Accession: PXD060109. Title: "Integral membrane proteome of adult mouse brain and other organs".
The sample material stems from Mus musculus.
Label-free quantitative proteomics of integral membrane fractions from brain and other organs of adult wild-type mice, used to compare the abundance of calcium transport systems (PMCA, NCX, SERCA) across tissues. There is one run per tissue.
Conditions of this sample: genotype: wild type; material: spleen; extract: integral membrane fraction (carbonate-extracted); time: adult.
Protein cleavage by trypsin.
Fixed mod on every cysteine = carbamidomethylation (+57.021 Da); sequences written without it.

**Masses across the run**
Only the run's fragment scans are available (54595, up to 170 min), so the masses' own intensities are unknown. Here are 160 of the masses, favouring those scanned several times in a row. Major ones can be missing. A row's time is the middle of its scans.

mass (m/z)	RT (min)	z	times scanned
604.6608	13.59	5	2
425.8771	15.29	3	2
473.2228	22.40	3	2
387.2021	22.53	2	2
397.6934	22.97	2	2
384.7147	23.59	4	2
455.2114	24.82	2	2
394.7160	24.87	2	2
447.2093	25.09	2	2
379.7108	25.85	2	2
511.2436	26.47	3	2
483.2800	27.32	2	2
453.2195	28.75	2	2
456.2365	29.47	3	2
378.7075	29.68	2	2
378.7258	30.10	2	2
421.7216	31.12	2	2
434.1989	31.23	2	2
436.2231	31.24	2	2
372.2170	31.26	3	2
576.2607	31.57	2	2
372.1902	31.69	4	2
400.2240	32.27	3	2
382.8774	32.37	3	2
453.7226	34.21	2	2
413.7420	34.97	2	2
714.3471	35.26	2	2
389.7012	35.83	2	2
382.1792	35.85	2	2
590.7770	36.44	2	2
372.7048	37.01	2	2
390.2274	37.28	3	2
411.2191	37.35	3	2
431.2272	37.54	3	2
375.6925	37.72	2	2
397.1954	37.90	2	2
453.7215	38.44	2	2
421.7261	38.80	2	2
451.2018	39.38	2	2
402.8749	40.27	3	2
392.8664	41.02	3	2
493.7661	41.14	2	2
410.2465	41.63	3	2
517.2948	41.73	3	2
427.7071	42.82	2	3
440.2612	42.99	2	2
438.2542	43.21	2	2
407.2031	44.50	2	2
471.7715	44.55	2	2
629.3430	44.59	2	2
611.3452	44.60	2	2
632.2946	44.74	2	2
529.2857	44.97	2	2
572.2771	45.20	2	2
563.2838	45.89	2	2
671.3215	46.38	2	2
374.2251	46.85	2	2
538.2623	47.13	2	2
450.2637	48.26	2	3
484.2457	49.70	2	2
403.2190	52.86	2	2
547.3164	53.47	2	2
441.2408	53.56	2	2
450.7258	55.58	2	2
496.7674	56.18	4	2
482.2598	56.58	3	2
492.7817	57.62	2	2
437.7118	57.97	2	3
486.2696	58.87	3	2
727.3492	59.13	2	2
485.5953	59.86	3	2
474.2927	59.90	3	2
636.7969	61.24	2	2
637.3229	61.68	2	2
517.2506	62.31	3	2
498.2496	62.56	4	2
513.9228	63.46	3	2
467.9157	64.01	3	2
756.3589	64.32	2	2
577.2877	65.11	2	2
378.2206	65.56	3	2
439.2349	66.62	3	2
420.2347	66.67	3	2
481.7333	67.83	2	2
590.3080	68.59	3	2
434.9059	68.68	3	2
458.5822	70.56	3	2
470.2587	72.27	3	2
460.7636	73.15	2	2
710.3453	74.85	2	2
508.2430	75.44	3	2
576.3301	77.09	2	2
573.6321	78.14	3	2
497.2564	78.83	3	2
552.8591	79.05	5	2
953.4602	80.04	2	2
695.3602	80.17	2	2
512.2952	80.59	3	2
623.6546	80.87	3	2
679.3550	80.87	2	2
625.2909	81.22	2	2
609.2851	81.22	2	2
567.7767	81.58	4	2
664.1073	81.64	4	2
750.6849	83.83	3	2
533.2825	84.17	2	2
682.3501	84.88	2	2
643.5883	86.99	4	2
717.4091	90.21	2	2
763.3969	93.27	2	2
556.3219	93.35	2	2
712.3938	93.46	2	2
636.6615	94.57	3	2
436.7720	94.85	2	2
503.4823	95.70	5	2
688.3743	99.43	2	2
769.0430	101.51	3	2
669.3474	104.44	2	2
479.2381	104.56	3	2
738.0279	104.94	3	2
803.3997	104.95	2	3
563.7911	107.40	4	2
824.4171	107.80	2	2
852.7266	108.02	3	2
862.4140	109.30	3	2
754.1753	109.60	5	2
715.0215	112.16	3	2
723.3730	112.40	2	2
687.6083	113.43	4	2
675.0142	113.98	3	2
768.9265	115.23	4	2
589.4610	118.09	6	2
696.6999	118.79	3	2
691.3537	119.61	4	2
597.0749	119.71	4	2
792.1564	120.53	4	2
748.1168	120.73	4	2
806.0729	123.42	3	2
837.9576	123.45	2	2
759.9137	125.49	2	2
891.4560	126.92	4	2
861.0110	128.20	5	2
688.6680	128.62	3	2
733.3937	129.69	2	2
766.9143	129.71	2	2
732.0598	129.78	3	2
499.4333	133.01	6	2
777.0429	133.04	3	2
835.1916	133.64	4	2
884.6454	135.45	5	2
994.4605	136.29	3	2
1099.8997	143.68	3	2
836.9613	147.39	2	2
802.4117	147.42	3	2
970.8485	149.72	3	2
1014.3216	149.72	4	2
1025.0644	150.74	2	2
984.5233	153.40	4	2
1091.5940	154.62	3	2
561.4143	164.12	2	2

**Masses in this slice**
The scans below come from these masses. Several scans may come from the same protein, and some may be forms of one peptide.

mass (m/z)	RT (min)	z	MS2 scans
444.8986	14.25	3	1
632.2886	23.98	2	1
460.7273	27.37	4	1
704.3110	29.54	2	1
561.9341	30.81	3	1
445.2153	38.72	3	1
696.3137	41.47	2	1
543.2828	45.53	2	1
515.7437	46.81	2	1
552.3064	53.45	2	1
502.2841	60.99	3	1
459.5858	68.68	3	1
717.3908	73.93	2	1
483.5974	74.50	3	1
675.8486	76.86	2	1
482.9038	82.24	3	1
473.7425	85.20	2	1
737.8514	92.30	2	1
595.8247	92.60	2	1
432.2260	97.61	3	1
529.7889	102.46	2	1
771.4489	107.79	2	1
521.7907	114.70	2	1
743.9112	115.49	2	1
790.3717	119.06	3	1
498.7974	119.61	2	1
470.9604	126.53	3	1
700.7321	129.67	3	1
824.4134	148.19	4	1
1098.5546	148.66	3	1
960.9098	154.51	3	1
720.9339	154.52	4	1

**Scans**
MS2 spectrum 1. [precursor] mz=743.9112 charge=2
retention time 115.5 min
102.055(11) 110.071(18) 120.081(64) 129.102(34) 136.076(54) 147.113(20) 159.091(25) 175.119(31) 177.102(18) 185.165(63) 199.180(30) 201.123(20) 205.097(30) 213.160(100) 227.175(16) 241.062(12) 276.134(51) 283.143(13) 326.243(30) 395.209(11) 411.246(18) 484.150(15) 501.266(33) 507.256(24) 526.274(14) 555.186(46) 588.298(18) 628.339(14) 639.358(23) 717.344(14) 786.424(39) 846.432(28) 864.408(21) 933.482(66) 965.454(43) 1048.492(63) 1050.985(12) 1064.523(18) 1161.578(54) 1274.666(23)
Interpretation: VLIIDSPEISSWK
How sure: high
Protein: GTPase IMAP family member 8 (Gimap8, Q75N62)
Assignments:
- 102.055: E immonium
- 129.102: y1-H2O
- 147.113: y1
- 159.091: W immonium
- 185.165: a2
- 199.180: int LI-CO
- 201.123: int IS
- 213.160: b2
- 227.175: int LI
- 326.243: b3
- 507.256: y4
- 846.432: y7
- 1048.492: y9
- 1161.578: y10
- 1274.666: y11

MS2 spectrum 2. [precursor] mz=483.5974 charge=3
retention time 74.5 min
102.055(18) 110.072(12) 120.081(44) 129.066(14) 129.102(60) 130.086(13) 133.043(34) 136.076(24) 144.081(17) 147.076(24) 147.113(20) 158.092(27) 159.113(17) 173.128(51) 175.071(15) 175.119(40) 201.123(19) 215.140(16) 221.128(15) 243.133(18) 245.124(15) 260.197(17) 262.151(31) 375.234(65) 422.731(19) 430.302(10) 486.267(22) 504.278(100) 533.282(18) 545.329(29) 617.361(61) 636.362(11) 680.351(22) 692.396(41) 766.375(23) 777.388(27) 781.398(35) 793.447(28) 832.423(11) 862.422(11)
Interpretation: VKLETTCLEISR
How sure: high
Protein: GTPase, IMAP family member 7 (Gimap7, Q8R379)
Assignments:
- 102.055: E immonium
- 133.043: C(cam) immonium
- 158.092: y1-NH3
- 175.119: y1
- 245.124: y2-NH3
- 262.151: y2
- 375.234: y3
- 486.267: y4-H2O
- 504.278: y4
- 617.361: y5
- 777.388: y6
- 832.423: b7
Likely co-fragmented peptide: SSTFDAVLK/2 at m/z 484.26, with y1 147.113, b2 175.071, y2 260.197, y4 430.302, y5 545.329, y6 692.396, y7 793.447

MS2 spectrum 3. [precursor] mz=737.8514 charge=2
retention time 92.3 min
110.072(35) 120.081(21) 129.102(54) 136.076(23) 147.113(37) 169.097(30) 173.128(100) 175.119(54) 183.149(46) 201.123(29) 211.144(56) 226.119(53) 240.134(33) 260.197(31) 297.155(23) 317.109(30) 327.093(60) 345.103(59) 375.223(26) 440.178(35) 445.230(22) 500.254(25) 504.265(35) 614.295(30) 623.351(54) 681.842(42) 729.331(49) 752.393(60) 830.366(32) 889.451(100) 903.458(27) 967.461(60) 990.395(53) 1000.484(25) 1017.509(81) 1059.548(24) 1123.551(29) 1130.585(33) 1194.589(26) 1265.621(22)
Interpretation: [Formyl]-DNSIQHEFSLTR
How sure: medium
Competing matches: DNS[Formyl]IQHEFSLTR, very low
The fragments leave the site open.
Protein: Thy-1 membrane glycoprotein (Thy1, P01831)
Assignments (top candidate):
- 110.072: H immonium
- 120.081: F immonium
- 173.128: int SI-CO
- 175.119: y1
- 201.123: int SI
- 317.109: a3
- 327.093: b3-H2O
- 345.103: b3
- 440.178: b4-H2O
- 445.230: y7 2+
- 500.254: y8-H2O 2+
- 623.351: y5
- 729.331: precursor-NH3 2+
- 752.393: y6
- 889.451: y7
- 1000.484: y8-NH3
- 1017.509: y8
- 1130.585: y9

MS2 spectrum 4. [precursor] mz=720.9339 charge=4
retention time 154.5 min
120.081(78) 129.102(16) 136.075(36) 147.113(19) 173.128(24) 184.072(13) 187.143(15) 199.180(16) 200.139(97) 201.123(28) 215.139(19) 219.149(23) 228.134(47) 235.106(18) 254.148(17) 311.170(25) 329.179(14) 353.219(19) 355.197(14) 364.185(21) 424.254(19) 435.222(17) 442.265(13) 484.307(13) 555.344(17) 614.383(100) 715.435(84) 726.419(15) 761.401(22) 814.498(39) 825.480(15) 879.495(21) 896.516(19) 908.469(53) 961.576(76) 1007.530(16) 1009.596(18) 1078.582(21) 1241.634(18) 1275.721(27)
Interpretation: NITLLNGVAIIVGTIIGSGIFVTPTGVLK
How sure: high
Protein: Large neutral amino acids transporter small subunit 1 (Slc7a5, Q9Z127)
Assignments:
- 120.081: F immonium
- 129.102: y1-H2O
- 147.113: y1
- 173.128: int VT-CO
- 187.143: int IT-CO
- 200.139: a2
- 201.123: int VT
- 215.139: int IT
- 228.134: b2
- 311.170: b3-H2O
- 329.179: b3
- 355.197: int PTGV
- 424.254: b4-H2O
- 442.265: b4
- 555.344: b5
- 614.383: y6
- 715.435: y7
- 726.419: b7
- 814.498: y8
- 825.480: b8
- 879.495: b9-NH3
- 896.516: b9
- 961.576: y9
- 1009.596: b10
- 1275.721: y13

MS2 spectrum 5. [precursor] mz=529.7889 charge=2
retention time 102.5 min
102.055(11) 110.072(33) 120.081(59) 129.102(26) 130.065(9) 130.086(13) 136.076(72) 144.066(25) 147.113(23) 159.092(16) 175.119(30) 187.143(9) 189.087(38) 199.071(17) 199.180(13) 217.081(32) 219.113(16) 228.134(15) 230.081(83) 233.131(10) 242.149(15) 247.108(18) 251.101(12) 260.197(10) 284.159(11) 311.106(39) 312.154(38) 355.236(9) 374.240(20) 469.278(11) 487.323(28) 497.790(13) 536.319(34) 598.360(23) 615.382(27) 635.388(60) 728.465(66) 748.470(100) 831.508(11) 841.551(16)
Interpretation: YM[Oxidation]IVLFTR
How sure: high
Protein: GTPase IMAP family member 8 (Gimap8, Q75N62)
Assignments:
- 120.081: F immonium
- 136.076: Y immonium
- 175.119: y1
- 247.108: b2-CH4SO
- 311.106: b2
- 497.790: precursor-CH4SO 2+
- 536.319: y4
- 635.388: y5
- 748.470: y6
- 831.508: y7-CH4SO
Likely co-fragmented peptide: DTILQLNLK/2 at m/z 529.32, with y1 147.113, b2 217.081, y2 260.197, y3 374.240, y4 487.323, y5 615.382, y6 728.465, y7 841.551

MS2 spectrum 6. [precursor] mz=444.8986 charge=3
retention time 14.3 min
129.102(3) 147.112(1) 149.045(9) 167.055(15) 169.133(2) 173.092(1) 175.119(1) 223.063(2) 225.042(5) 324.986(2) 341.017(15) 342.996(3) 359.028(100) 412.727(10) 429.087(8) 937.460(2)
Interpretation: AQPVTSSSQSGKR
How sure: low
Protein: GTPase IMAP family member 8 (Gimap8, Q75N62), if the peptide is right
Assignments:
- 175.119: y1
- 937.460: y9

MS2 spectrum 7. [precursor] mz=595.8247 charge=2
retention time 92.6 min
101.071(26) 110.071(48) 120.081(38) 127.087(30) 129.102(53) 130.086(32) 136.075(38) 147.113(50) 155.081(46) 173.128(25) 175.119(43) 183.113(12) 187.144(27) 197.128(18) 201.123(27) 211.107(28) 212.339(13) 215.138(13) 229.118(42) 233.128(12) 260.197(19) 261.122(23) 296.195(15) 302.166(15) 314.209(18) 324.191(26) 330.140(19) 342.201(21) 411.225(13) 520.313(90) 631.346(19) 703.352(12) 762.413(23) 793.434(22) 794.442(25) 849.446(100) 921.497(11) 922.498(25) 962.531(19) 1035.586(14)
Interpretation: [Formyl]-VTLSNQPYIK
How sure: medium
Competing matches: VT[Formyl]LSNQPYIK, very low
The fragments leave the site open.
Protein: Thy-1 membrane glycoprotein (Thy1, P01831)
Assignments (top candidate):
- 101.071: Q immonium
- 129.102: y1-H2O
- 130.086: y1-NH3
- 136.075: Y immonium
- 147.113: y1
- 187.144: int TL-CO
- 197.128: int TL-H2O
- 201.123: a2
- 211.107: b2-H2O
- 215.138: int TL
- 229.118: b2
- 233.128: int PY-CO
- 260.197: y2
- 261.122: int PY
- 314.209: a3
- 324.191: b3-H2O
- 330.140: int SNQ
- 342.201: b3
- 411.225: b4-H2O
- 520.313: y4
- 631.346: y5-NH3
- 762.413: y6
- 849.446: y7
- 962.531: y8

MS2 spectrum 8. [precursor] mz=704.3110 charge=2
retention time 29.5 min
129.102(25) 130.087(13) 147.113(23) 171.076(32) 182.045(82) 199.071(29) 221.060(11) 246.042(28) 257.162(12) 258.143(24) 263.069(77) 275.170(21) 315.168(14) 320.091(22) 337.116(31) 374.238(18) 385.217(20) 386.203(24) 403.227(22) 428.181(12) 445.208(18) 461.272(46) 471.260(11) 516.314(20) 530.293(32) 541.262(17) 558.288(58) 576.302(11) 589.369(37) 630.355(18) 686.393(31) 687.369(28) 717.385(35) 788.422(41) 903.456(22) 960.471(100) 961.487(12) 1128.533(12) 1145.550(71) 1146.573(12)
Interpretation: DM[Oxidation]GQGDASNLQQK
How sure: high
Protein: Large neutral amino acids transporter small subunit 1 (Slc7a5, Q9Z127)
Assignments:
- 129.102: y1-H2O
- 130.087: y1-NH3
- 147.113: y1
- 199.071: b2-CH4SO
- 257.162: y2-H2O
- 258.143: y2-NH3
- 263.069: b2
- 275.170: y2
- 315.168: int SNL
- 320.091: b3
- 385.217: y3-H2O
- 386.203: y3-NH3
- 403.227: y3
- 516.314: y4
- 630.355: y5
- 717.385: y6
- 788.422: y7
- 903.456: y8
- 960.471: y9
- 1128.533: y11-NH3
- 1145.550: y11

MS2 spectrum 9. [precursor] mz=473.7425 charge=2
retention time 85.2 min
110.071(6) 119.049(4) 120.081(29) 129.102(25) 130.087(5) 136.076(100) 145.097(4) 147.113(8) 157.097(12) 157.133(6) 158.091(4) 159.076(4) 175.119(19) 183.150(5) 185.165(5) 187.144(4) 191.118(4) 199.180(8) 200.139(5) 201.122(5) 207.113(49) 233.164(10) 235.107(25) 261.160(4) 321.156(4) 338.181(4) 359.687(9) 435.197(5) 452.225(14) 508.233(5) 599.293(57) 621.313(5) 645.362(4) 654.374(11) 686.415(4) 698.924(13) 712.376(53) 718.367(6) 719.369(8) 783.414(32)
Interpretation: YAIFNYR
How sure: high
Protein: GTPase IMAP family member 8 (Gimap8, Q75N62)
Assignments:
- 120.081: F immonium
- 136.076: Y immonium
- 158.091: y1-NH3
- 175.119: y1
- 207.113: a2
- 233.164: int IF-CO
- 235.107: b2
- 261.160: int IF
- 321.156: y2-NH3
- 338.181: y2
- 435.197: y3-NH3
- 452.225: y3
- 599.293: y4
- 712.376: y5
- 783.414: y6

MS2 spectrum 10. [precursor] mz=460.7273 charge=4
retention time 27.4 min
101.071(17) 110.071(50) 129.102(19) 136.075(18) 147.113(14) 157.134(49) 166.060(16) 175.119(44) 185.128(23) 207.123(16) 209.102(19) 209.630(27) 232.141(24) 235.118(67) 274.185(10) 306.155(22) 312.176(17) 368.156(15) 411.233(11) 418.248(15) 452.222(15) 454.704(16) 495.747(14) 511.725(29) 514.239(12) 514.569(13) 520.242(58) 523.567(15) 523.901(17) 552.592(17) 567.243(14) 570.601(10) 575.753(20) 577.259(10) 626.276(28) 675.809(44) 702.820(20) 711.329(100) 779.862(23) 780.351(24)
Interpretation: IAPHAVTQNCQSDSRR
How sure: high
Protein: GTPase, IMAP family member 7 (Gimap7, Q8R379)
Assignments:
- 101.071: Q immonium
- 110.071: H immonium
- 157.134: a2
- 175.119: y1
- 185.128: b2
- 207.123: int PH-CO
- 209.102: int HA
- 209.630: y3 2+
- 235.118: int PH
- 306.155: int APH
- 418.248: y3
- 454.704: y7 2+
- 511.725: y8 2+
- 520.242: y13 3+
- 552.592: y14 3+
- 567.243: y9-NH3 2+
- 575.753: y9 2+
- 626.276: y10 2+
- 675.809: y11 2+
- 702.820: b13-H2O 2+
- 711.329: y12 2+
- 779.862: y13 2+

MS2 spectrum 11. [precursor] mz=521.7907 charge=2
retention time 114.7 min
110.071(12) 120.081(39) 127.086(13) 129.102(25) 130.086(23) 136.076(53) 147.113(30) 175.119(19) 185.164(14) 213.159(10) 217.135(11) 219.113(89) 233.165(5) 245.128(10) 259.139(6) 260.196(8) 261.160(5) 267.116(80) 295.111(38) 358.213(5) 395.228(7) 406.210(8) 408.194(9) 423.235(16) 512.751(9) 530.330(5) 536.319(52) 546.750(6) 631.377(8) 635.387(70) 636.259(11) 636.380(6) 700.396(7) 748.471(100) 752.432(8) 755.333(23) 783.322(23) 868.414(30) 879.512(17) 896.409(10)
Against scan 5, the neutral mass is about 16.00 Da lighter. Shared peaks include scan 5's y1, y4, y5 and y6. Shifted by that mass: scan 5's b2 to 295.111.
Interpretation: YMIVLFTR
How sure: high
Protein: GTPase IMAP family member 8 (Gimap8, Q75N62)
Assignments:
- 120.081: F immonium
- 136.076: Y immonium
- 175.119: y1
- 185.164: int IV-CO
- 213.159: int IV
- 233.165: int LF-CO
- 259.139: y2-NH3
- 261.160: int LF
- 267.116: a2
- 295.111: b2
- 406.210: y3-NH3
- 408.194: b3
- 423.235: y3
- 536.319: y4
- 635.387: y5
- 748.471: y6
- 879.512: y7

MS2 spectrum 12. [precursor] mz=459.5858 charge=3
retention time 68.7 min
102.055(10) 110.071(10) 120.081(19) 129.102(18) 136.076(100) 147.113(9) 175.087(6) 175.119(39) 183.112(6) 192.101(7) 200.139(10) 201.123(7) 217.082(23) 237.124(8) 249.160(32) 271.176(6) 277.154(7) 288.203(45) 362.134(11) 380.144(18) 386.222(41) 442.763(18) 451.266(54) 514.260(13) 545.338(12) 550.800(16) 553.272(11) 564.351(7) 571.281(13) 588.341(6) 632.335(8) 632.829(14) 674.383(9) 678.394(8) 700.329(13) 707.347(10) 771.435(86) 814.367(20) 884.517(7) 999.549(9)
Interpretation: IYTDLPEKEIR
How sure: high
Protein: GTPase, IMAP family member 7 (Gimap7, Q8R379)
Assignments:
- 102.055: E immonium
- 136.076: Y immonium
- 175.119: y1
- 217.082: int TD
- 249.160: a2
- 271.176: y2-NH3
- 277.154: b2
- 288.203: y2
- 362.134: int YTD-H2O
- 380.144: int YTD
- 386.222: y6 2+
- 442.763: y7 2+
- 545.338: y4
- 550.800: y9 2+
- 632.335: y10 2+
- 674.383: y5
- 771.435: y6
- 884.517: y7
- 999.549: y8
Likely co-fragmented peptide: ERLDGENIYIR/3 at m/z 459.91, with y3 451.266, b4 514.260, y4 564.351, b5 571.281, y5 678.394, b6 700.329, b7 814.367

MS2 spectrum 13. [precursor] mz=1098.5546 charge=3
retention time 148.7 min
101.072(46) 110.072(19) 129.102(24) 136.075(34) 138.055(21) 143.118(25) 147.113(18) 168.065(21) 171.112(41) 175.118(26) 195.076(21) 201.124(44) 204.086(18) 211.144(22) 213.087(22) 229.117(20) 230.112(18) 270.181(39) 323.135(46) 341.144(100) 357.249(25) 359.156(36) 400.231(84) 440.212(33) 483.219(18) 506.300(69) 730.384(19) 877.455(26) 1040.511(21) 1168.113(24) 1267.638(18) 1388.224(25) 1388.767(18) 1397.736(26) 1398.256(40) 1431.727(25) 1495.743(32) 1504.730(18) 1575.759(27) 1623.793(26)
Interpretation: ETQVQELMGLVETLVQNNGGLYFSHPVYK
How sure: fairly high
Protein: GTPase, IMAP family member 7 (Gimap7, Q8R379)
Assignments:
- 101.072: Q immonium
- 110.072: H immonium
- 129.102: y1-H2O
- 136.075: Y immonium
- 143.118: int GL-CO
- 147.113: y1
- 171.112: int GL
- 201.124: int VE-CO
- 213.087: b2-H2O
- 229.117: int VE
- 230.112: int TQ
- 270.181: int GLV
- 341.144: b3-H2O
- 359.156: b3
- 440.212: b4-H2O
- 506.300: y4
- 730.384: y6
- 877.455: y7
- 1040.511: y8
- 1168.113: y21 2+
- 1267.638: y11
- 1495.743: y13
- 1623.793: y14

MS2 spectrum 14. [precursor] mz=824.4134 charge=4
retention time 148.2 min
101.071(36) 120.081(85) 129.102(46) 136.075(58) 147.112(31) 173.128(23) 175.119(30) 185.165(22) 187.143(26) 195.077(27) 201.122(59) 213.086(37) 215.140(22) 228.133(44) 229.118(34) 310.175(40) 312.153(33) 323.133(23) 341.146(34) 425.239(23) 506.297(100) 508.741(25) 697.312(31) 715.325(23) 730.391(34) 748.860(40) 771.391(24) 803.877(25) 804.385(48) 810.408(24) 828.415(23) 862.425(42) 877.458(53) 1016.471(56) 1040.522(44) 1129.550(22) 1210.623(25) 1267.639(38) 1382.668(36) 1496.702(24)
Relative to scan 13, the neutral mass is about 0.98 Da heavier. Shared peaks include that scan's y1, y4, y6, y7, y8 and y11. Moved by the same mass: scan 13's y13 to 1496.702.
Interpretation: ETQVQELMGLVETLVQNN[Deamidated]GGLYFSHPVYK
How sure: fairly high
Protein: GTPase, IMAP family member 7 (Gimap7, Q8R379)
Assignments:
- 101.071: Q immonium
- 120.081: F immonium
- 129.102: y1-H2O
- 136.075: Y immonium
- 147.112: y1
- 187.143: int TL-CO
- 201.122: int VE-CO
- 213.086: b2-H2O
- 215.140: int TL
- 228.133: int QV
- 229.118: int VE
- 310.175: y2
- 341.146: b3-H2O
- 506.297: y4
- 697.312: b6-H2O
- 715.325: b6
- 730.391: y6
- 748.860: y13 2+
- 803.877: y14-H2O 2+
- 804.385: y14-NH3 2+
- 810.408: b7-H2O
- 828.415: b7
- 862.425: y15 2+
- 877.458: y7
- 1016.471: b9
- 1040.522: y8
- 1129.550: b10
- 1210.623: y10
- 1267.639: y11
- 1382.668: y12
- 1496.702: y13

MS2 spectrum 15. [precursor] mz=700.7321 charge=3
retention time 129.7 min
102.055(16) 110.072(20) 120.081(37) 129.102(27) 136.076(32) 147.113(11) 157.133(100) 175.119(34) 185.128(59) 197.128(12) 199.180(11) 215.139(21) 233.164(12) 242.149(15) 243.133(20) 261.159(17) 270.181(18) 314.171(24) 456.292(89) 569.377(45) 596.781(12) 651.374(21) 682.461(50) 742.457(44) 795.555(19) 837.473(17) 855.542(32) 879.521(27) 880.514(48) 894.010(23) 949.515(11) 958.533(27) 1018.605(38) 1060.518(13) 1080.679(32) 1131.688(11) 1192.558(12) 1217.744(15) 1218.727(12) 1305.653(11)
Interpretation: ALELEQAQHGDLLLLPALR
How sure: high
Protein: Beta-1,3-galactosyltransferase 6 (B3galt6, Q91Z92)
Assignments:
- 102.055: E immonium
- 110.072: H immonium
- 157.133: a2
- 175.119: y1
- 185.128: b2
- 215.139: int LE-CO
- 243.133: int LE
- 314.171: b3
- 456.292: y4
- 569.377: y5
- 596.781: b11 2+
- 682.461: y6
- 795.555: y7
- 837.473: y15 2+
- 894.010: y16 2+
- 958.533: y17 2+
- 1060.518: b10-NH3
- 1080.679: y10
- 1192.558: b11
- 1217.744: y11
- 1305.653: b12
Likely co-fragmented peptide: VGILYLGGQLVIR/2 at m/z 700.93, with b3 270.181, y7 742.457, y8 855.542, y9 1018.605, y10 1131.688

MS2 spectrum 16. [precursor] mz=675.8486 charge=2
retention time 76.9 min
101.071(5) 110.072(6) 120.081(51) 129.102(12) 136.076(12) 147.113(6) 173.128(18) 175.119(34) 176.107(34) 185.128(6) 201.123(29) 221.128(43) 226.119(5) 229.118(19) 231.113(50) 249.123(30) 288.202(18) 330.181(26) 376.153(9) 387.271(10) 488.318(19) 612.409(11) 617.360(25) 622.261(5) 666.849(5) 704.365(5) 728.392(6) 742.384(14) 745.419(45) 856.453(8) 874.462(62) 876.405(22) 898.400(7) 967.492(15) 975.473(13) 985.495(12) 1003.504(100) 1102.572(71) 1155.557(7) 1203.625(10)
Interpretation: FTVEEQETVIR
How sure: high
Protein: GTPase, IMAP family member 7 (Gimap7, Q8R379)
Assignments:
- 101.071: Q immonium
- 120.081: F immonium
- 173.128: int TV-CO
- 175.119: y1
- 201.123: int TV
- 221.128: a2
- 229.118: int VE
- 231.113: b2-H2O
- 249.123: b2
- 288.202: y2
- 330.181: b3-H2O
- 387.271: y3
- 488.318: y4
- 617.360: y5
- 666.849: precursor-H2O 2+
- 728.392: y6-NH3
- 745.419: y6
- 856.453: y7-H2O
- 874.462: y7
- 985.495: y8-H2O
- 1003.504: y8
- 1102.572: y9
- 1203.625: y10

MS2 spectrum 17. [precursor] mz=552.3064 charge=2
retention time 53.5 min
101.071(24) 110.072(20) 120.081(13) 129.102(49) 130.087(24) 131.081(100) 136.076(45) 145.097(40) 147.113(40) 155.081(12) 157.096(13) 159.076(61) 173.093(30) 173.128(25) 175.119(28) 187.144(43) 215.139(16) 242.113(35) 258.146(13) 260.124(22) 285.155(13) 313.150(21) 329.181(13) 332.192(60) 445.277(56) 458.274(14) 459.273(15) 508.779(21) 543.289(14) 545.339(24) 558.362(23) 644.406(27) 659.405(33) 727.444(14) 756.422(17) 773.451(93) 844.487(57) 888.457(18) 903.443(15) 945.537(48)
Interpretation: SATANTILGQK
How sure: high
Protein: GTPase, IMAP family member 7 (Gimap7, Q8R379)
Assignments:
- 101.071: Q immonium
- 129.102: y1-H2O
- 130.087: y1-NH3
- 131.081: a2
- 145.097: int AT-CO
- 147.113: y1
- 155.081: int AT-H2O
- 159.076: b2
- 173.093: int AT
- 187.144: int TI-CO
- 215.139: int TI
- 242.113: b3-H2O
- 258.146: y2-NH3
- 260.124: b3
- 313.150: b4-H2O
- 329.181: int NTI
- 332.192: y3
- 445.277: y4
- 558.362: y5
- 659.405: y6
- 756.422: y7-NH3
- 773.451: y7
- 844.487: y8
- 945.537: y9

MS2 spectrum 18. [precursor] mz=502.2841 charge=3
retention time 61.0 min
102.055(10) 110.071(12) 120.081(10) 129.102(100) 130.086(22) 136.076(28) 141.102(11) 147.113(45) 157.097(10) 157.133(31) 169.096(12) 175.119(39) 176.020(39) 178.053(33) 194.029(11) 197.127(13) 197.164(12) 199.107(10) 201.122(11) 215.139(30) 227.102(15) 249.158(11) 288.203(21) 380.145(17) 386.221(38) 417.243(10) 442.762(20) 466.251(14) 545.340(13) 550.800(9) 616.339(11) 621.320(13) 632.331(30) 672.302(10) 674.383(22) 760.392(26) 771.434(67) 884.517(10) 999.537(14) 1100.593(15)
Compared with scan 12, this peptide measures about 128.09 Da heavier. Recurring here: scan 12's y5, y6, y6 2+, y7, y7 2+, y8, y9 2+ and y10 2+.
Interpretation: KIYTDLPEKEIR
How sure: high
Protein: GTPase, IMAP family member 7 (Gimap7, Q8R379)
Assignments:
- 102.055: E immonium
- 136.076: Y immonium
- 175.119: y1
- 199.107: int PE-CO
- 227.102: int PE
- 288.203: y2
- 380.145: int YTD
- 386.221: y6 2+
- 417.243: y3
- 442.762: y7 2+
- 545.340: y4
- 550.800: y9 2+
- 621.320: b5
- 632.331: y10 2+
- 674.383: y5
- 771.434: y6
- 884.517: y7
- 999.537: y8
- 1100.593: y9

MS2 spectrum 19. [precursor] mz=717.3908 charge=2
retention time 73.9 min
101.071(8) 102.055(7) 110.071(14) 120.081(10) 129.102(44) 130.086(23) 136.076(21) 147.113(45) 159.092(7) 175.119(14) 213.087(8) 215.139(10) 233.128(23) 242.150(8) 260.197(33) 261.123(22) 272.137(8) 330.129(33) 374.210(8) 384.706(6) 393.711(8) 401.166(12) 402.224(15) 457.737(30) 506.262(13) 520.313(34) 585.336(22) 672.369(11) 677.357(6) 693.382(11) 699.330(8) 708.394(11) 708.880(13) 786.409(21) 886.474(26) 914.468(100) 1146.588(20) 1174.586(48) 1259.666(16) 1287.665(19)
Interpretation: S[Formyl]RVTLSNQPYIK
How sure: low
Competing matches: [Formyl]-SRVTLSNQPYIK, very low
The fragments leave the site open.
Protein: Thy-1 membrane glycoprotein (Thy1, P01831), if the peptide is right
Assignments (top candidate):
- 101.071: Q immonium
- 129.102: y1-H2O
- 130.086: y1-NH3
- 136.076: Y immonium
- 147.113: y1
- 215.139: int TL
- 233.128: int PY-CO
- 260.197: y2
- 261.123: int PY
- 272.137: b2
- 374.210: int PYI
- 384.706: b7-H2O 2+
- 393.711: b7 2+
- 457.737: b8 2+
- 506.262: b9 2+
- 520.313: y4
- 585.336: b5
- 672.369: b6
- 708.880: precursor-NH3 2+
- 786.409: b7
- 886.474: a8
- 914.468: b8
- 1146.588: a10
- 1174.586: b10
- 1259.666: a11
- 1287.665: b11

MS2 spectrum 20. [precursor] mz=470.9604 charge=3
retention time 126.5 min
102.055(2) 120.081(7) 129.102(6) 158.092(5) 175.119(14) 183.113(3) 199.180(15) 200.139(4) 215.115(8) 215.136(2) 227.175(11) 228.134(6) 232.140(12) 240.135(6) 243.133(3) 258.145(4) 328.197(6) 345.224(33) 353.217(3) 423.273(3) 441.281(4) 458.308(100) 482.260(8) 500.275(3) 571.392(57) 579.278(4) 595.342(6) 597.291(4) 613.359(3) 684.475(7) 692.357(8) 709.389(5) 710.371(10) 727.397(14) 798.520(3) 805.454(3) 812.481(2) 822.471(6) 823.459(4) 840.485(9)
Interpretation: EKELLNIILLGR
How sure: high
Protein: GTPase IMAP family member 8 (Gimap8, Q75N62)
Assignments:
- 102.055: a1
- 158.092: y1-NH3
- 175.119: y1
- 199.180: int LL-CO
- 200.139: int LN-CO
- 215.115: y2-NH3
- 227.175: int LL
- 228.134: int LN
- 232.140: y2
- 240.135: b2-H2O
- 243.133: int EL
- 258.145: b2
- 328.197: y3-NH3
- 345.224: y3
- 441.281: y4-NH3
- 458.308: y4
- 482.260: b4-H2O
- 500.275: b4
- 571.392: y5
- 595.342: b5-H2O
- 613.359: b5
- 684.475: y6
- 709.389: b6-H2O
- 710.371: b6-NH3
- 727.397: b6
- 798.520: y7
- 822.471: b7-H2O
- 823.459: b7-NH3
- 840.485: b7

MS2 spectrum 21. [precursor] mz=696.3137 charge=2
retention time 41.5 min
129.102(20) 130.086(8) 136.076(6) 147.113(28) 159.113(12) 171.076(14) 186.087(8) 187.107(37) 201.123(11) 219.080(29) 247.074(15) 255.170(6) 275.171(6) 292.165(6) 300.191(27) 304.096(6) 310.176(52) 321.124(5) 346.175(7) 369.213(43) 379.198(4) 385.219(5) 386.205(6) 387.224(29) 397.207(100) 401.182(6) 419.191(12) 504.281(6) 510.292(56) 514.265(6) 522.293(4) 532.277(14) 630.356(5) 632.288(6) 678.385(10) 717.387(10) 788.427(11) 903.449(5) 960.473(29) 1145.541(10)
Relative to scan 8, the neutral mass is about 15.99 Da lighter. Recurring here: that scan's y1, y2, y5, y6, y7, y8, y9 and y11. Moved by the same mass: scan 8's b2 to 247.074, b3 to 304.096.
Interpretation: DMGQGDASNLQQK
How sure: high
Protein: Large neutral amino acids transporter small subunit 1 (Slc7a5, Q9Z127)
Assignments:
- 129.102: y1-H2O
- 130.086: y1-NH3
- 147.113: y1
- 219.080: a2
- 247.074: b2
- 275.171: y2
- 304.096: b3
- 385.219: y3-H2O
- 386.205: y3-NH3
- 630.356: y5
- 717.387: y6
- 788.427: y7
- 903.449: y8
- 960.473: y9
- 1145.541: y11

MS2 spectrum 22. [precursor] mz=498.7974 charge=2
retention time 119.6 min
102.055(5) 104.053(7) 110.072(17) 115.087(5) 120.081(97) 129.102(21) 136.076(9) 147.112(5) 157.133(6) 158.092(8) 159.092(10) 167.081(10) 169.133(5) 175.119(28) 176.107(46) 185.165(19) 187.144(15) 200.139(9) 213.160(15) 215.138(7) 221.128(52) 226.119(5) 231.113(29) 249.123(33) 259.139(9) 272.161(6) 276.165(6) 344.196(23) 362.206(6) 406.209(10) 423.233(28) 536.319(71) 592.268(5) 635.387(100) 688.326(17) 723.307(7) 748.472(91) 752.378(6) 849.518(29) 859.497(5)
Interpretation: FTIVLFTR
How sure: high
Protein: GTPase IMAP family member 8 (Gimap8, Q75N62)
Assignments:
- 120.081: F immonium
- 158.092: y1-NH3
- 175.119: y1
- 185.165: int IV-CO
- 187.144: int TI-CO
- 213.160: int IV
- 215.138: int TI
- 221.128: a2
- 231.113: b2-H2O
- 249.123: b2
- 259.139: y2-NH3
- 276.165: y2
- 344.196: b3-H2O
- 362.206: b3
- 406.209: y3-NH3
- 423.233: y3
- 536.319: y4
- 635.387: y5
- 748.472: y6
- 849.518: y7

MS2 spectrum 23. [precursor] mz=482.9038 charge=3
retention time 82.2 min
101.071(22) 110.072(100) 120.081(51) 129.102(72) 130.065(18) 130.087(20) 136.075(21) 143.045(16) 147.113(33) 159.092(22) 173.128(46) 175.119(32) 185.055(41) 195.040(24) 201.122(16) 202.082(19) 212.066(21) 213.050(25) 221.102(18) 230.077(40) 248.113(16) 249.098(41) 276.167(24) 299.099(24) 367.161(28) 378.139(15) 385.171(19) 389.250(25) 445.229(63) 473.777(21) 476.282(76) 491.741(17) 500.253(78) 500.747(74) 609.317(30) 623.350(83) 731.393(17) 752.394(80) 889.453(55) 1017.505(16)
Interpretation: DNSIQHEFSLTR
How sure: high
Protein: Thy-1 membrane glycoprotein (Thy1, P01831)
Assignments:
- 101.071: Q immonium
- 110.072: H immonium
- 120.081: F immonium
- 173.128: int SI-CO
- 175.119: y1
- 201.122: int SI
- 202.082: a2
- 212.066: b2-H2O
- 213.050: b2-NH3
- 230.077: b2
- 276.167: y2
- 299.099: b3-H2O
- 389.250: y3
- 445.229: y7 2+
- 476.282: y4
- 500.253: y8-H2O 2+
- 500.747: y8-NH3 2+
- 609.317: y10 2+
- 623.350: y5
- 752.394: y6
- 889.453: y7
- 1017.505: y8

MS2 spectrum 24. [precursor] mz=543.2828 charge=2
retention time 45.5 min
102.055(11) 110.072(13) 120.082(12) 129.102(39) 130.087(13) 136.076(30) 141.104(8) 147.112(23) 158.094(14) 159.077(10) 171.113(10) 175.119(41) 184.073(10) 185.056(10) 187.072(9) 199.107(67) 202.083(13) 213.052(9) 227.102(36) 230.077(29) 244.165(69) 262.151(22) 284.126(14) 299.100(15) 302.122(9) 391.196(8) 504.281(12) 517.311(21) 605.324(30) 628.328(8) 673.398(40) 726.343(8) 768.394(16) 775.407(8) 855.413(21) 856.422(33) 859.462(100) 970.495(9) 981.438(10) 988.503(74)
Interpretation: PEGEGVTLQR
How sure: high
Protein: Large neutral amino acids transporter small subunit 1 (Slc7a5, Q9Z127)
Assignments:
- 102.055: E immonium
- 158.094: y1-NH3
- 159.077: int EG-CO
- 175.119: y1
- 187.072: int EG
- 199.107: a2
- 227.102: b2
- 284.126: b3
- 517.311: y4
- 673.398: y6
- 859.462: y8
- 970.495: y9-H2O
- 988.503: y9

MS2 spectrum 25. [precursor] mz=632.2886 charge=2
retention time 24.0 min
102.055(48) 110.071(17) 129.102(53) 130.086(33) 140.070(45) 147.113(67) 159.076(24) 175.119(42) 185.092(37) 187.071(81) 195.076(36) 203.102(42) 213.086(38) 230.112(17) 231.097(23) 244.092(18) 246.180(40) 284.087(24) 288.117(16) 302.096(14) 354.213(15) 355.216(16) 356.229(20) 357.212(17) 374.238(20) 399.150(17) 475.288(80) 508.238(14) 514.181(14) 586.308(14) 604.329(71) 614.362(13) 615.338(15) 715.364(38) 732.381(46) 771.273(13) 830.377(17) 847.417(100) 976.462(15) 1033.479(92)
Interpretation: ETGEDQETQVK
How sure: high
Protein: GTPase IMAP family member 8 (Gimap8, Q75N62)
Assignments:
- 102.055: a1
- 129.102: y1-H2O
- 130.086: y1-NH3
- 147.113: y1
- 159.076: int TG
- 187.071: int GE
- 203.102: a2
- 213.086: b2-H2O
- 230.112: int TQ
- 231.097: b2
- 244.092: int DQ
- 246.180: y2
- 284.087: int GED-H2O
- 288.117: b3
- 302.096: int GED
- 356.229: y3-H2O
- 357.212: y3-NH3
- 374.238: y3
- 399.150: b4-H2O
- 475.288: y4
- 508.238: y9-H2O 2+
- 514.181: b5-H2O
- 586.308: y5-H2O
- 604.329: y5
- 715.364: y6-NH3
- 732.381: y6
- 771.273: b7-H2O
- 830.377: y7-NH3
- 847.417: y7
- 976.462: y8
- 1033.479: y9

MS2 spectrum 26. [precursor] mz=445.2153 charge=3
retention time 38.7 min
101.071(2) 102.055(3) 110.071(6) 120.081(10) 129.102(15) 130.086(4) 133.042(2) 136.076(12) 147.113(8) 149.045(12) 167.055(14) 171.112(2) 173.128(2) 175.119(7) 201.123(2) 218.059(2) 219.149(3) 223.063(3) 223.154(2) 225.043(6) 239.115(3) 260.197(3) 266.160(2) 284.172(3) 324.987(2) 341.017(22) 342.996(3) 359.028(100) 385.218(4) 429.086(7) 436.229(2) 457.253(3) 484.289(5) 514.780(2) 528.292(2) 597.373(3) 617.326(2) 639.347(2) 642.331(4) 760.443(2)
Interpretation: GCNNQYLVTHK
How sure: high
Protein: Beta-1,3-galactosyltransferase 6 (B3galt6, Q91Z92)
Assignments:
- 101.071: Q immonium
- 110.071: H immonium
- 129.102: y1-H2O
- 130.086: y1-NH3
- 133.042: C(cam) immonium
- 136.076: Y immonium
- 147.113: y1
- 218.059: b2
- 266.160: y2-H2O
- 284.172: y2
- 385.218: y3
- 484.289: y4
- 597.373: y5
- 760.443: y6

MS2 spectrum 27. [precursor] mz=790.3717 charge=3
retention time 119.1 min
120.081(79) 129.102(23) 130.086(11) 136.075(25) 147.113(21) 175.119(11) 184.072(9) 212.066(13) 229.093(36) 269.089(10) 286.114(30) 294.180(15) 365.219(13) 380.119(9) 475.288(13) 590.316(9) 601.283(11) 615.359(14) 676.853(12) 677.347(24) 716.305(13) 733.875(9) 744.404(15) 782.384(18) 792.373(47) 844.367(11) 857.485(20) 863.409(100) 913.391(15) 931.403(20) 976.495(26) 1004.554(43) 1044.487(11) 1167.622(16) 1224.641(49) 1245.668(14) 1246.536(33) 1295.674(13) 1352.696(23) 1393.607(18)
Interpretation: KDDLEDQSLSDFIADSDTNLK
How sure: high
Protein: GTPase, IMAP family member 7 (Gimap7, Q8R379)
Assignments:
- 120.081: F immonium
- 129.102: y1-H2O
- 130.086: y1-NH3
- 147.113: y1
- 475.288: y4
- 590.316: y5
- 601.283: b5
- 677.347: y6
- 716.305: b6
- 792.373: y7
- 844.367: b7
- 863.409: y8
- 913.391: b8-H2O
- 931.403: b8
- 976.495: y9
- 1044.487: b9
- 1246.536: b11
- 1393.607: b12

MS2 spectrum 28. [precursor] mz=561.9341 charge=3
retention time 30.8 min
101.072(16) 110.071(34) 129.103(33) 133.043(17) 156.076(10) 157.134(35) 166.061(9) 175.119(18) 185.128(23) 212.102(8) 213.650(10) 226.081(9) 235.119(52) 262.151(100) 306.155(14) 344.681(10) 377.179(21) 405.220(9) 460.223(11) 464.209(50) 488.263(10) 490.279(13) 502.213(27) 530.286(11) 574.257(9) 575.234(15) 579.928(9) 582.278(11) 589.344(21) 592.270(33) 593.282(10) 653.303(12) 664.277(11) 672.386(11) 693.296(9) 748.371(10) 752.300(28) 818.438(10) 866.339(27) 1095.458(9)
Compared with scan 10, this peptide measures about 156.10 Da lighter. Recurring here: scan 10's b2 and y1. Shifted by that mass: scan 10's y3 to 262.151 (y2 here).
Interpretation: IAPHAVTQNCQSDSR
How sure: high
Protein: GTPase, IMAP family member 7 (Gimap7, Q8R379)
Assignments:
- 101.072: Q immonium
- 110.071: H immonium
- 133.043: C(cam) immonium
- 157.134: a2
- 175.119: y1
- 185.128: b2
- 235.119: int PH
- 262.151: y2
- 306.155: int APH
- 377.179: y3
- 464.209: y4
- 490.279: b5
- 574.257: y5-H2O
- 575.234: y5-NH3
- 589.344: b6
- 592.270: y5
- 672.386: b7-H2O
- 693.296: y12-NH3 2+
- 752.300: y6
- 818.438: b8
- 866.339: y7
- 1095.458: y9

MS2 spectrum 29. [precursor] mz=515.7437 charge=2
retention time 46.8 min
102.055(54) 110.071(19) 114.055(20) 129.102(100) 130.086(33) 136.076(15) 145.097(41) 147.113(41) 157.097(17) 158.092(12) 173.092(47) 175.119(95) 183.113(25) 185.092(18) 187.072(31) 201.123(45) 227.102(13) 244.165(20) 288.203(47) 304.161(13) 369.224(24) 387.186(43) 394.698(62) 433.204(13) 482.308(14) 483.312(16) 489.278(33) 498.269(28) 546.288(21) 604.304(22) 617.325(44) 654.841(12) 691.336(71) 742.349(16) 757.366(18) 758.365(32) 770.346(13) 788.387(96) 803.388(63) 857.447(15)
Interpretation: [Acetyl]-AEPSDNSLR
How sure: high
Protein: GTPase, IMAP family member 7 (Gimap7, Q8R379)
Assignments:
- 102.055: E immonium
- 114.055: b1
- 158.092: y1-NH3
- 175.119: y1
- 288.203: y2
- 394.698: y7 2+
- 489.278: y4
- 604.304: y5
- 691.336: y6
- 788.387: y7
Likely co-fragmented peptide: EVGEALEER/2 at m/z 516.25, with y2 304.161, y3 433.204, y4 546.288, y5 617.325, y7 803.388

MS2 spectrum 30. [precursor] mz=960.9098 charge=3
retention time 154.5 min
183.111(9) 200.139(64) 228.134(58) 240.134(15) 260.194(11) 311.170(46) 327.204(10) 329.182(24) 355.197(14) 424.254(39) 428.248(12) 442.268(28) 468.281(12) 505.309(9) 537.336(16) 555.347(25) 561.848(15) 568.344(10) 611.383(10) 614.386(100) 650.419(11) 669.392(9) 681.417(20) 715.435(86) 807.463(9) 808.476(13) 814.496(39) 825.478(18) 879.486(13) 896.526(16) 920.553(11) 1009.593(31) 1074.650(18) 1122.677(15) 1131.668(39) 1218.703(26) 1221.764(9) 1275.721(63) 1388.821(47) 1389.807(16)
Same neutral mass as scan 4, at another charge and at about the same time. Shared peaks include scan 4's b5, b8, b9, b10, y6, y7, y8 and y13.
Interpretation: NITLLNGVAIIVGTIIGSGIFVTPTGVLK
How sure: high
Protein: Large neutral amino acids transporter small subunit 1 (Slc7a5, Q9Z127)
Assignments:
- 200.139: a2
- 228.134: b2
- 260.194: y2
- 311.170: b3-H2O
- 329.182: b3
- 355.197: int PTGV
- 424.254: b4-H2O
- 442.268: b4
- 468.281: int PTGVL
- 537.336: b5-H2O
- 555.347: b5
- 614.386: y6
- 669.392: b6
- 715.435: y7
- 807.463: b8-H2O
- 814.496: y8
- 825.478: b8
- 879.486: b9-NH3
- 896.526: b9
- 1009.593: b10
- 1074.650: y10
- 1122.677: b11
- 1131.668: y11
- 1218.703: y12
- 1221.764: b12
- 1275.721: y13
- 1388.821: y14

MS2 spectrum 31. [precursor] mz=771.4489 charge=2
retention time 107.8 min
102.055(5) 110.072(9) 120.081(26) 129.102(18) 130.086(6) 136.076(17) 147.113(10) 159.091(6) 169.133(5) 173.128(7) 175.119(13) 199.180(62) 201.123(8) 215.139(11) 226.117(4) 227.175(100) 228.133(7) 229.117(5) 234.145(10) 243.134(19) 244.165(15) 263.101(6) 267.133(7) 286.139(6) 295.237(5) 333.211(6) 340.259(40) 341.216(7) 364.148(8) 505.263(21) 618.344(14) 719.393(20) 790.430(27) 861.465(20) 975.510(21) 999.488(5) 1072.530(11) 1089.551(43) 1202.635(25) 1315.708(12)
Interpretation: LLLINNAATLGDVSK
How sure: high
Protein: Sepiapterin reductase (Spr, Q64105)
Assignments:
- 129.102: y1-H2O
- 130.086: y1-NH3
- 147.113: y1
- 199.180: a2
- 215.139: int TL
- 227.175: b2
- 228.133: int IN
- 234.145: y2
- 286.139: int LGD
- 333.211: y3
- 340.259: b3
- 341.216: int LIN
- 505.263: y5
- 618.344: y6
- 719.393: y7
- 790.430: y8
- 861.465: y9
- 975.510: y10
- 1072.530: y11-NH3
- 1089.551: y11
- 1202.635: y12
- 1315.708: y13

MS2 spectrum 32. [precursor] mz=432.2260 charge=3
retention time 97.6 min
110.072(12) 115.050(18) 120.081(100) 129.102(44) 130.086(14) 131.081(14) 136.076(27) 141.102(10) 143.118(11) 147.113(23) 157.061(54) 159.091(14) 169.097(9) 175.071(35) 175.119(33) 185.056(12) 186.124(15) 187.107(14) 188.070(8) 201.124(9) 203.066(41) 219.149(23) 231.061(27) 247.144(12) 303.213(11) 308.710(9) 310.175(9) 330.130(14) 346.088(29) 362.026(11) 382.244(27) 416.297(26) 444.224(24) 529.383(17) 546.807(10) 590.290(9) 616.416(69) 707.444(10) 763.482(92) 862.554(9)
Interpretation: SDDDVFSIIKR
How sure: high
Protein: GTPase IMAP family member 8 (Gimap8, Q75N62)
Assignments:
- 120.081: F immonium
- 175.071: a2
- 175.119: y1
- 185.056: b2-H2O
- 201.124: int SI
- 203.066: b2
- 219.149: int VF-CO
- 231.061: int DD
- 247.144: int VF
- 303.213: y2
- 308.710: y5 2+
- 330.130: int DDV
- 346.088: int DDD
- 382.244: y6 2+
- 416.297: y3
- 529.383: y4
- 546.807: y9 2+
- 616.416: y5
- 763.482: y6
- 862.554: y7

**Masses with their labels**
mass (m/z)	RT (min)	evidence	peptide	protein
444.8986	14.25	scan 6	AQPVTSSSQSGKR (uncertain)	Gimap8, if the peptide is right
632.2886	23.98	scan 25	ETGEDQETQVK	Gimap8
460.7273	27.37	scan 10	IAPHAVTQNCQSDSRR	Gimap7
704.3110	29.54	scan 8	DM[Oxidation]GQGDASNLQQK	Slc7a5
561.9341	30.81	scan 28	IAPHAVTQNCQSDSR	Gimap7
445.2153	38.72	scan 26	GCNNQYLVTHK	B3galt6
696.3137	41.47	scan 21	DMGQGDASNLQQK	Slc7a5
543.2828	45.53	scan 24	PEGEGVTLQR	Slc7a5
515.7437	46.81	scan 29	[Acetyl]-AEPSDNSLR	Gimap7
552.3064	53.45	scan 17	SATANTILGQK	Gimap7
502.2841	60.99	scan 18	KIYTDLPEKEIR	Gimap7
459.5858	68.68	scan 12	IYTDLPEKEIR	Gimap7
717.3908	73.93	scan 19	S[Formyl]RVTLSNQPYIK (uncertain)	Thy1, if the peptide is right
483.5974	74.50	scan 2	VKLETTCLEISR	Gimap7
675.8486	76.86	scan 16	FTVEEQETVIR	Gimap7
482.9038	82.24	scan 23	DNSIQHEFSLTR	Thy1
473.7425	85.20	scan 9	YAIFNYR	Gimap8
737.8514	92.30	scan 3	[Formyl]-DNSIQHEFSLTR (site uncertain)	Thy1
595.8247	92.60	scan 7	[Formyl]-VTLSNQPYIK (site uncertain)	Thy1
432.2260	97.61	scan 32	SDDDVFSIIKR	Gimap8
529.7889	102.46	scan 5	YM[Oxidation]IVLFTR	Gimap8
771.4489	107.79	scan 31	LLLINNAATLGDVSK	Spr
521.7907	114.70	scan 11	YMIVLFTR	Gimap8
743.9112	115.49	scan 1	VLIIDSPEISSWK	Gimap8
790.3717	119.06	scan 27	KDDLEDQSLSDFIADSDTNLK	Gimap7
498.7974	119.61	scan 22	FTIVLFTR	Gimap8
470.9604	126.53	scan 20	EKELLNIILLGR	Gimap8
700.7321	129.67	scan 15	ALELEQAQHGDLLLLPALR	B3galt6
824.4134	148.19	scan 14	ETQVQELMGLVETLVQNN[Deamidated]GGLYFSHPVYK	Gimap7
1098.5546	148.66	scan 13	ETQVQELMGLVETLVQNNGGLYFSHPVYK	Gimap7
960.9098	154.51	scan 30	NITLLNGVAIIVGTIIGSGIFVTPTGVLK	Slc7a5
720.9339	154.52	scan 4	NITLLNGVAIIVGTIIGSGIFVTPTGVLK	Slc7a5

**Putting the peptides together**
- Scans 1, 5, 9, 11, 20, 22, 25 and 32: 7 peptides of GTPase IMAP family member 8 (Gimap8, Q75N62). These scans cover residues 336-348, 377-387, 396-403, 433-439, 472-483, 596-603 and 642-652 of its 688 residues. Scan 6 may belong here too.
- Scans 2, 10, 12, 13, 14, 16, 17, 18, 27, 28 and 29: 10 peptides of GTPase, IMAP family member 7 (Gimap7, Q8R379). These scans cover residues 2-10, 22-32, 38-53, 72-83, 104-114, 134-154, 177-205 and 220-231 of its 293 residues.
- Scans 3, 7 and 23: 2 peptides of Thy-1 membrane glycoprotein (Thy1, P01831). These scans cover residues 46-57 and 79-88 of its 162 residues. Scan 19 may belong here too.
- Scans 4, 8, 21, 24 and 30: 3 peptides of Large neutral amino acids transporter small subunit 1 (Slc7a5, Q9Z127). These scans cover residues 40-78 and 223-235 of its 512 residues.
- Scans 15 and 26: 2 peptides of Beta-1,3-galactosyltransferase 6 (B3galt6, Q91Z92). These scans cover residues 104-122 and 266-276 of its 325 residues.